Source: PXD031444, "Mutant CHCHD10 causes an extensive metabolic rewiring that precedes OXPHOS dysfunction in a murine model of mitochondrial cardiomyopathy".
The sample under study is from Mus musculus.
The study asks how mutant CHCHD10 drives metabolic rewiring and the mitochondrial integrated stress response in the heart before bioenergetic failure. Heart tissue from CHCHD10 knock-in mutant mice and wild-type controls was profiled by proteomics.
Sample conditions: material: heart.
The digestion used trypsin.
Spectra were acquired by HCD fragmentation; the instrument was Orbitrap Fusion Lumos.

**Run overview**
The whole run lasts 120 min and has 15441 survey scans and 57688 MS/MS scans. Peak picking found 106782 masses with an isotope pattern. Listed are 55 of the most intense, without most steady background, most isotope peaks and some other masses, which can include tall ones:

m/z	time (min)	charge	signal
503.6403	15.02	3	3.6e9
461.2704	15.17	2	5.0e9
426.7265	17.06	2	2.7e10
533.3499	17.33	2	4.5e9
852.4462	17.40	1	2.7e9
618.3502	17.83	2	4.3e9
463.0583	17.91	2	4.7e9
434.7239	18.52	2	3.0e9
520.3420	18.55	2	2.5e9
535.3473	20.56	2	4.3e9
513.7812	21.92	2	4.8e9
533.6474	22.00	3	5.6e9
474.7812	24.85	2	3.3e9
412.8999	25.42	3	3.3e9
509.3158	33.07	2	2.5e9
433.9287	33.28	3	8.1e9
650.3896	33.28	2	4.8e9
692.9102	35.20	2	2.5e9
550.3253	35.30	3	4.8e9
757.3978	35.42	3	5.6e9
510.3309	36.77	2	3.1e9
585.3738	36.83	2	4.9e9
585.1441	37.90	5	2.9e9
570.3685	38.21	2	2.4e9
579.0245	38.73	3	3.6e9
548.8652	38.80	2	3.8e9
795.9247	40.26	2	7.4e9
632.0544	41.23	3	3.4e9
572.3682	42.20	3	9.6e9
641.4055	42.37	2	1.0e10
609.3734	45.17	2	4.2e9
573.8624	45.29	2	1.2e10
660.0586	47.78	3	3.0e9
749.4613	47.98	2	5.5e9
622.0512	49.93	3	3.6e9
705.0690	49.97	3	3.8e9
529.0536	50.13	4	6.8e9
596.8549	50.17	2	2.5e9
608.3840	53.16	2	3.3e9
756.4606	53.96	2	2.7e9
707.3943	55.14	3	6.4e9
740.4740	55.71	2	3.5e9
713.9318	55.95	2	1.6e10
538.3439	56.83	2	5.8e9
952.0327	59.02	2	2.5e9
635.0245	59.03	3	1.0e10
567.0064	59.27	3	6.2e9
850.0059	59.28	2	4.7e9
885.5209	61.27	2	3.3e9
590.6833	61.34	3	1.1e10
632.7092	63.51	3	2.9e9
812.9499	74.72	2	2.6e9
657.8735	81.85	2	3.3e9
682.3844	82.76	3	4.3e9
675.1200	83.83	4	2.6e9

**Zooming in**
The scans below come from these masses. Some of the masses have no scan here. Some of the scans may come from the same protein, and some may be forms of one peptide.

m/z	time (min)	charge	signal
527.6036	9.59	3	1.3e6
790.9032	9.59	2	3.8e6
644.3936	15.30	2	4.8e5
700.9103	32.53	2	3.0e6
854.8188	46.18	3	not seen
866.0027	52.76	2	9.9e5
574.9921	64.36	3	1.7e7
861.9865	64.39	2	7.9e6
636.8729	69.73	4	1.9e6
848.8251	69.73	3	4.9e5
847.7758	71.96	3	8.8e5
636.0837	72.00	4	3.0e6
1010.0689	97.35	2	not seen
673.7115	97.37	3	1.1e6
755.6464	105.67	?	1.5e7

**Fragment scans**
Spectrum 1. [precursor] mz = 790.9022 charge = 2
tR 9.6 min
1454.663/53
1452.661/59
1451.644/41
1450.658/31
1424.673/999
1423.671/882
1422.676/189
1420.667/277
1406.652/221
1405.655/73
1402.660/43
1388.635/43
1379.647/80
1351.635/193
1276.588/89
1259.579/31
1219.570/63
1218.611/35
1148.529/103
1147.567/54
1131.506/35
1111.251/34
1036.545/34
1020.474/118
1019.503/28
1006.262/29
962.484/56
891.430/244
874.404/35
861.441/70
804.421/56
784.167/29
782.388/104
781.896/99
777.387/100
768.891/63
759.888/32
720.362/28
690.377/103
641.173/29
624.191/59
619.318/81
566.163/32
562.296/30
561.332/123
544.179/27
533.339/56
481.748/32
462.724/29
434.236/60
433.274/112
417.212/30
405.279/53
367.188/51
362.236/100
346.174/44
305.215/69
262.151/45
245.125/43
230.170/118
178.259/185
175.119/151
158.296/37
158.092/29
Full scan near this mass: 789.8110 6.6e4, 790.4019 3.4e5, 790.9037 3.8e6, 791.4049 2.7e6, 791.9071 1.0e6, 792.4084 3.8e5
Shortlist: {"(tmtpro)-GAQENGTGQATSR": 0.99}
Fragment assignments: {"158.092": "y1-17", "175.119": "y1", "245.125": "y2-17", "262.151": "y2", "305.215": "cleaved tag", "346.174": "y3-17", "362.236": "b1", "405.279": "a2", "417.212": "y4-17", "433.274": "b2", "434.236": "y4", "533.339": "a3", "561.332": "b3", "562.296": "y5", "619.318": "y6", "690.377": "b4", "720.362": "y7", "777.387": "y8", "781.896": "precursor-18^2", "782.388": "precursor-17^2", "804.421": "b5", "861.441": "b6", "874.404": "y9-17", "891.430": "y9", "962.484": "b7", "1019.503": "b8", "1020.474": "y10", "1131.506": "y11-17", "1147.567": "b9", "1148.529": "y11", "1218.611": "b10", "1219.570": "y12"}

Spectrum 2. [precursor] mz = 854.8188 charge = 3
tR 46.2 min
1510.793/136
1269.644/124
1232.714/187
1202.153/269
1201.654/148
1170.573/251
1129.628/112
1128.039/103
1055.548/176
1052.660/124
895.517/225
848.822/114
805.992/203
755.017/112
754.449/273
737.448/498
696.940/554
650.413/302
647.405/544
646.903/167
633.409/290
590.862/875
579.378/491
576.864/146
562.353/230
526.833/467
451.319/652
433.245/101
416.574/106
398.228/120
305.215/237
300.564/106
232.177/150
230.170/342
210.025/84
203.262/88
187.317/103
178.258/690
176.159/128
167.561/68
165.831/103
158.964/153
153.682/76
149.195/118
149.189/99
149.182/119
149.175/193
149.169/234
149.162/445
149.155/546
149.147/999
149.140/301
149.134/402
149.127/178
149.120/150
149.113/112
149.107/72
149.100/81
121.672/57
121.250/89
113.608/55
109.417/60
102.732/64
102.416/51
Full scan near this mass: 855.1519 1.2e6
Shortlist: {"(tmtpro)-LK(tmtpro)SDGALVDC(cam)GTSAQK(tmtpro)": 0.99}
Fragment assignments: {"305.215": "cleaved tag", "451.319": "y1", "526.833": "b4^2", "562.353": "y2-17", "579.378": "y2", "590.862": "b6^2", "647.405": "b7^2", "650.413": "y3", "696.940": "b8^2", "737.448": "y4", "754.449": "b9^2", "848.822": "precursor-18^3", "895.517": "y6", "1052.660": "b4", "1055.548": "y7", "1170.573": "y8", "1269.644": "y9", "1510.793": "y12"}

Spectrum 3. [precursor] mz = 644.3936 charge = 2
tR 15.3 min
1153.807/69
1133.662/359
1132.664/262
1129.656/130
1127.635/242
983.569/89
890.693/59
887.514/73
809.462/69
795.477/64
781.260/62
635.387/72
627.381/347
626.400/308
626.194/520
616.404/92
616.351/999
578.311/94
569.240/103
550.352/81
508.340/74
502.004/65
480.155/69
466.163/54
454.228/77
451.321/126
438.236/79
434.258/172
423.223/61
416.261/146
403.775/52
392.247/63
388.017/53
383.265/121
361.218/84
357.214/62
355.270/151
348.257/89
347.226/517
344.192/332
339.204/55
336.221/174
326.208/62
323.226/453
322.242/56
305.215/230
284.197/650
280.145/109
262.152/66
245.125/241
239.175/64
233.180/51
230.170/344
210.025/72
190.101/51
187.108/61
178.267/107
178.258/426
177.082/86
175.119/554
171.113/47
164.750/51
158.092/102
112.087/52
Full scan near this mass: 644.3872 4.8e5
Shortlist: no reliable match

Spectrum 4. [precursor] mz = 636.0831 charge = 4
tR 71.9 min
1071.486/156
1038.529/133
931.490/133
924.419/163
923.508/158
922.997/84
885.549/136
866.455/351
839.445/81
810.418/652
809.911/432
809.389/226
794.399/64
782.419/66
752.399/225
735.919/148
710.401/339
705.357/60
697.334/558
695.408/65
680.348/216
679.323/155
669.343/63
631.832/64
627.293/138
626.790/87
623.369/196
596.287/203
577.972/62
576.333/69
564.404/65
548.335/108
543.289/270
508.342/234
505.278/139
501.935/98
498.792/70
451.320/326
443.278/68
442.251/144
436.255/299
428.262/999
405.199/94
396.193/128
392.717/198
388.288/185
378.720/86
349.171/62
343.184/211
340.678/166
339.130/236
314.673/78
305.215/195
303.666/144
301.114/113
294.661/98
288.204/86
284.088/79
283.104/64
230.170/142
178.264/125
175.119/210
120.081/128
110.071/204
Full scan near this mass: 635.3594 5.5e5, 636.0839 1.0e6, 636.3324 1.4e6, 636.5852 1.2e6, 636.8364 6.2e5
Shortlist: {"(tmtpro)-MC(cam)TLIDK(tmtpro)FDEHDGPVR": 0.99}
Fragment assignments: {"110.071": "imm(H)", "120.081": "imm(F)", "175.119": "y1", "305.215": "cleaved tag", "340.678": "y6^2", "396.193": "y7-18^2", "405.199": "y7^2", "428.262": "y4", "436.255": "b1", "501.935": "y10^3", "543.289": "y5", "548.335": "int DK(tmtpro)", "577.972": "y12^3", "596.287": "b2", "631.832": "precursor-17^4", "669.343": "a3", "679.323": "b3-18", "680.348": "y6", "695.408": "int DK(tmtpro)F", "697.334": "b3", "705.357": "b12^3", "735.919": "b7^2", "752.399": "y10^2", "782.419": "a4", "809.389": "y7", "809.911": "y11^2", "810.418": "b4", "866.455": "y12^2", "922.997": "y13^2", "923.508": "b5", "924.419": "y8", "931.490": "b10^2", "1038.529": "b6", "1071.486": "y9"}

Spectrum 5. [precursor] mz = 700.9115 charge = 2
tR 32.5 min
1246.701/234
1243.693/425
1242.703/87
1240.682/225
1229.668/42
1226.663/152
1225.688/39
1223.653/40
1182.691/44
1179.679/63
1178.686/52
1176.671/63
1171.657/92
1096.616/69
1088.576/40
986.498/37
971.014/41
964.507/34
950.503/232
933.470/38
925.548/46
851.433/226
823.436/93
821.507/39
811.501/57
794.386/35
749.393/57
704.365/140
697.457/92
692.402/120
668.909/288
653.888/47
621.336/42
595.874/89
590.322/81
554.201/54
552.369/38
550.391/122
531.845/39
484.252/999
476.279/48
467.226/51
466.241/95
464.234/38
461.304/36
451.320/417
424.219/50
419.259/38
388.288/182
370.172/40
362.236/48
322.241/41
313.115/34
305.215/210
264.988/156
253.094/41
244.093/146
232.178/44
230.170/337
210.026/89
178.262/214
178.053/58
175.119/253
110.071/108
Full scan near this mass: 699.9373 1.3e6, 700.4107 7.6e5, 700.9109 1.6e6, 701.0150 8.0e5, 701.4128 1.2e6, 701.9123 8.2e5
Shortlist: {"(tmtpro)-GNNNFVK(tmtpro)": 0.99}
Fragment assignments: {"305.215": "cleaved tag", "362.236": "b1", "451.320": "y1", "476.279": "b2", "550.391": "y2", "590.322": "b3", "692.402": "precursor-17^2", "697.457": "y3", "704.365": "b4", "811.501": "y4", "823.436": "a5", "851.433": "b5", "925.548": "y5", "933.470": "b6-17", "950.503": "b6"}

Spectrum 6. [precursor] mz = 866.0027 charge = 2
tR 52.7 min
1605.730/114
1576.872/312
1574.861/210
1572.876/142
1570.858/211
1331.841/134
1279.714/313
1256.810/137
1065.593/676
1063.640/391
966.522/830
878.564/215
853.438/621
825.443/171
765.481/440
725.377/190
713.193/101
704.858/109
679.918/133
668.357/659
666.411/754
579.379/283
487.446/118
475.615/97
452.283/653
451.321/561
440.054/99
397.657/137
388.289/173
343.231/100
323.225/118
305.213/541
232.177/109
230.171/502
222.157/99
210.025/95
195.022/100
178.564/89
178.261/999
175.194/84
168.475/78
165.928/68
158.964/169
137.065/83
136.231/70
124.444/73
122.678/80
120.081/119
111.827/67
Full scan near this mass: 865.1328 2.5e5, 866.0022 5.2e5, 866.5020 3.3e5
Shortlist: {"(tmtpro)-FTDGQLVSQK(tmtpro)": 0.99}
Fragment assignments: {"120.081": "imm(F)", "305.213": "cleaved tag", "451.321": "y1", "452.283": "b1", "579.379": "y2", "666.411": "y3", "668.357": "b3", "725.377": "b4", "765.481": "y4", "825.443": "a5", "853.438": "b5", "878.564": "y5", "966.522": "b6", "1063.640": "y7", "1065.593": "b7", "1279.714": "y9"}

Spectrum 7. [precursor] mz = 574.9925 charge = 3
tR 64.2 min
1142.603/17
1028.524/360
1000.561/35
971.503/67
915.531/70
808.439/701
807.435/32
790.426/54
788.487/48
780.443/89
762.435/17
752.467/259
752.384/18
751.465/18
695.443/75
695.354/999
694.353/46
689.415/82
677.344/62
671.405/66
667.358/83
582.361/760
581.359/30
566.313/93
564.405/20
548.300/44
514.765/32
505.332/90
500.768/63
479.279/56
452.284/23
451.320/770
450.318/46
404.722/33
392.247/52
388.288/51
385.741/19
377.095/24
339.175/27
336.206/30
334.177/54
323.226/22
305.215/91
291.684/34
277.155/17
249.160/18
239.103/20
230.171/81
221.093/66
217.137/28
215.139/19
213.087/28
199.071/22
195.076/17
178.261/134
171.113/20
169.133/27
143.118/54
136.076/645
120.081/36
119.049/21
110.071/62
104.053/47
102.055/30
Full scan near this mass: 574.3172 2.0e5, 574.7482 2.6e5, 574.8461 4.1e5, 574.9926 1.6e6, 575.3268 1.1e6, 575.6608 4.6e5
Shortlist: {"(tmtpro)-SSSEIYGLMK(tmtpro)": 0.99}
Fragment assignments: {"102.055": "imm(E)", "104.053": "imm(M)", "136.076": "imm(Y)", "143.118": "int GL-28", "171.113": "int GL", "221.093": "int YG", "249.160": "int IY-28", "277.155": "int IY", "291.684": "y2^2", "305.215": "cleaved tag", "334.177": "int IYG", "392.247": "b1", "451.320": "y1", "479.279": "b2", "548.300": "b3-18", "566.313": "b3", "582.361": "y2", "667.358": "a4", "677.344": "b4-18", "695.354": "b4", "695.443": "y3", "752.467": "y4", "780.443": "a5", "790.426": "b5-18", "808.439": "b5", "915.531": "y5", "971.503": "b6", "1028.524": "b7"}

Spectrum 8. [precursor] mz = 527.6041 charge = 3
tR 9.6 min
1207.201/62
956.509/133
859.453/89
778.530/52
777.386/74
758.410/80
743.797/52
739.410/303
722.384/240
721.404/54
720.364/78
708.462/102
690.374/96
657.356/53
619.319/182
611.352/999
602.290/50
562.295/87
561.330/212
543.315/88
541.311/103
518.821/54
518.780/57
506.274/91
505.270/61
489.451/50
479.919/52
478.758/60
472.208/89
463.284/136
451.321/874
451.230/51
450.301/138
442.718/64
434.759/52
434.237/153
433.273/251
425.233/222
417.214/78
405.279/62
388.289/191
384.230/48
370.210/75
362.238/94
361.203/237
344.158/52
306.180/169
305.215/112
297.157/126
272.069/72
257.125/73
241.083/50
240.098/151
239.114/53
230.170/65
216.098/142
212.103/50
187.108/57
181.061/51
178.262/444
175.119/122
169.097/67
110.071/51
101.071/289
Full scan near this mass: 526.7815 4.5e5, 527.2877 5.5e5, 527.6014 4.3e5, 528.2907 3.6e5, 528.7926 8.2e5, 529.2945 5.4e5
Same neutral mass as scan 1, at another charge and at about the same time. Recurring here: scan 1's b3, b4, y1, y4, y5, y6, y7 and y8.
Shortlist: {"(tmtpro)-GAQENGTGQATSR": 0.99}
Fragment assignments: {"101.071": "imm(Q)", "175.119": "y1", "305.215": "cleaved tag", "362.238": "b1", "405.279": "a2", "417.214": "y4-17", "433.273": "b2", "434.237": "y4", "561.330": "b3", "562.295": "y5", "602.290": "y6-17", "619.319": "y6", "690.374": "b4", "720.364": "y7", "777.386": "y8"}

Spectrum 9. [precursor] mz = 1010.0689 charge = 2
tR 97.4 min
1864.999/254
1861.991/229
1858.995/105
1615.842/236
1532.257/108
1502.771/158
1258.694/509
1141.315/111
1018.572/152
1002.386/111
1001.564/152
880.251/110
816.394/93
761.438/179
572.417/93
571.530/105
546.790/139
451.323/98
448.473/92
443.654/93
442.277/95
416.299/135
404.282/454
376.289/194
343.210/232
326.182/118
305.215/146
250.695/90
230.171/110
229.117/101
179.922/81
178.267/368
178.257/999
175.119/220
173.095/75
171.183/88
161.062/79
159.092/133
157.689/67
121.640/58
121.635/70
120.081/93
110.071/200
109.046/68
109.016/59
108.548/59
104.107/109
Shortlist: {"(tmtpro)-VIEDLSGPYIWVPAR": 0.99}
Fragment assignments: {"159.092": "imm(W)", "175.119": "y1", "305.215": "cleaved tag", "326.182": "y3-17", "343.210": "y3", "376.289": "a1", "404.282": "b1", "442.277": "y4", "761.438": "b4", "1001.564": "y8", "1018.572": "b7", "1258.694": "y11", "1502.771": "y13", "1615.842": "y14"}

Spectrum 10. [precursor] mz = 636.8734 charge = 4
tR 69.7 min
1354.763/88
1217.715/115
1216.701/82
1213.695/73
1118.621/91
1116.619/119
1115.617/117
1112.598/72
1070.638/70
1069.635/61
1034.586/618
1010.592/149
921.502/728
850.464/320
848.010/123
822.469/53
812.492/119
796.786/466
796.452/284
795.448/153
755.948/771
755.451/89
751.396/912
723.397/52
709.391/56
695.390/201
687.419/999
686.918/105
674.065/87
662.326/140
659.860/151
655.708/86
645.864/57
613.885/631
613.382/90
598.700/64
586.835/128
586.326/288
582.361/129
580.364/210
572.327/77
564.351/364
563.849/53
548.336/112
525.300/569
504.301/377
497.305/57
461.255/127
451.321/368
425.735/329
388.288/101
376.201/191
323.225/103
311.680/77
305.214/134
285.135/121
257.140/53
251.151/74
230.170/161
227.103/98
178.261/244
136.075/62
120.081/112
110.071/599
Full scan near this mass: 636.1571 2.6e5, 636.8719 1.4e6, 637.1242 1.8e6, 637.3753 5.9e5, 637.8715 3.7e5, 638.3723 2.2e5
Shortlist: {"(tmtpro)-GYPEVALHFVK(tmtpro)DEK(tmtpro)": 0.99}
Fragment assignments: {"110.071": "imm(H)", "120.081": "imm(F)", "136.075": "imm(Y)", "227.103": "int PE", "251.151": "int LH", "257.140": "int HF-28", "285.135": "int HF", "305.214": "cleaved tag", "451.321": "y1", "497.305": "a2", "504.301": "y7^3", "525.300": "b2", "548.336": "int K(tmtpro)D", "564.351": "y4^2", "580.364": "y2", "586.326": "b8^2", "598.700": "y10^3", "613.885": "y5^2", "655.708": "b12^3", "659.860": "b9^2", "674.065": "y12^3", "687.419": "y6^2", "695.390": "y3", "709.391": "b10^2", "723.397": "a4", "751.396": "b4", "755.948": "y7^2", "812.492": "y8^2", "822.469": "a5", "848.010": "y9^2", "850.464": "b5", "921.502": "b6", "1010.592": "y12^2", "1034.586": "b7"}

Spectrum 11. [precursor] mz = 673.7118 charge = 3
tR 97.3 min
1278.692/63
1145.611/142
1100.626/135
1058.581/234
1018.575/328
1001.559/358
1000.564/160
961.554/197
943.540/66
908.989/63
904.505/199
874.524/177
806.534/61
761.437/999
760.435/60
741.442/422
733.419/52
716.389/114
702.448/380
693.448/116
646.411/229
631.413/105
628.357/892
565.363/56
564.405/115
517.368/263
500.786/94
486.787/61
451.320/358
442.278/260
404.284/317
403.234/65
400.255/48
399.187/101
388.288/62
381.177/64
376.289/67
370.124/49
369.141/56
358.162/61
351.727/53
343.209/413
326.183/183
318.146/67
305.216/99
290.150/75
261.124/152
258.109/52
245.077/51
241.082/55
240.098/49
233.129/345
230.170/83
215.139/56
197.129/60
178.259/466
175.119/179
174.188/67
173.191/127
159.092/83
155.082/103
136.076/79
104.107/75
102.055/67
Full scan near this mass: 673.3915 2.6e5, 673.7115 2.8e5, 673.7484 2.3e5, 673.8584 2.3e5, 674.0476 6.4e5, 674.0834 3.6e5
Same neutral mass as scan 9, in a different charge state and at about the same time. Recurring here: that scan's b1, b4, b7, y1, y3, y4 and y8.
Shortlist: {"(tmtpro)-VIEDLSGPYIWVPAR": 0.99}
Fragment assignments: {"102.055": "imm(E)", "136.076": "imm(Y)", "155.082": "int GP", "159.092": "imm(W)", "175.119": "y1", "197.129": "int VP", "233.129": "int PY-28", "245.077": "int ED", "261.124": "int PY", "305.216": "cleaved tag", "318.146": "int GPY", "326.183": "y3-17", "343.209": "y3", "358.162": "int IED", "376.289": "a1", "404.284": "b1", "442.278": "y4", "517.368": "b2", "628.357": "y5", "646.411": "b3", "741.442": "y6", "761.437": "b4", "874.524": "b5", "904.505": "y7", "943.540": "b6-18", "961.554": "b6", "1000.564": "b7-18", "1001.559": "y8", "1018.575": "b7", "1058.581": "y9", "1145.611": "y10", "1278.692": "b9"}
Further peaks fit a co-eluting peptide: (tmtpro)-LNVAPVSDIIEIK(tmtpro) (3+, m/z 673.75): y1 451.320, y2 564.405, b3 631.413, y3 693.448, b4 702.448, y4 806.534, b8 1100.626

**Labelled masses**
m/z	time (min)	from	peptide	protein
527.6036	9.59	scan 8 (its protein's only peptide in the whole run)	(tmtpro)-GAQENGTGQATSR	Cd34 (rests on one peptide)
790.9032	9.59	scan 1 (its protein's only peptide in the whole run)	(tmtpro)-GAQENGTGQATSR	Cd34 (rests on one peptide)
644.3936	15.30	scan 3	unlabelled	-
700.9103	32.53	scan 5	(tmtpro)-GNNNFVK(tmtpro)	Gk
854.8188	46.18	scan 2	(tmtpro)-LK(tmtpro)SDGALVDC(cam)GTSAQK(tmtpro)	Spr
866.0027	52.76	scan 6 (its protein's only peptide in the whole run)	(tmtpro)-FTDGQLVSQK(tmtpro)	Egln1 (rests on one peptide)
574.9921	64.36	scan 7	(tmtpro)-SSSEIYGLMK(tmtpro)	Gk
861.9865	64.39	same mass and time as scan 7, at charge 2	(tmtpro)-SSSEIYGLMK(tmtpro)	Gk
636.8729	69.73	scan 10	(tmtpro)-GYPEVALHFVK(tmtpro)DEK(tmtpro)	Copa
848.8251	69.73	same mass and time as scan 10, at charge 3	(tmtpro)-GYPEVALHFVK(tmtpro)DEK(tmtpro)	Copa
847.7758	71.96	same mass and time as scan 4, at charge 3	(tmtpro)-MC(cam)TLIDK(tmtpro)FDEHDGPVR	Copa
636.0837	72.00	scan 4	(tmtpro)-MC(cam)TLIDK(tmtpro)FDEHDGPVR	Copa
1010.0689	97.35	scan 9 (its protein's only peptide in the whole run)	(tmtpro)-VIEDLSGPYIWVPAR	Dlg4 (rests on one peptide)
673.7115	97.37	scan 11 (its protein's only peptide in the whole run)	(tmtpro)-VIEDLSGPYIWVPAR	Dlg4 (rests on one peptide)
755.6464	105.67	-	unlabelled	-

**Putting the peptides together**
- Scans 4 and 10: 2 peptides of Coatomer subunit alpha (Copa, Q8CIE6). These scans cover residues 40-55 and 633-646 of its 1224 residues.
- Scans 5 and 7: 2 peptides of Glycerol kinase (Gk, Q64516). These scans cover residues 132-138 and 235-244 of its 559 residues.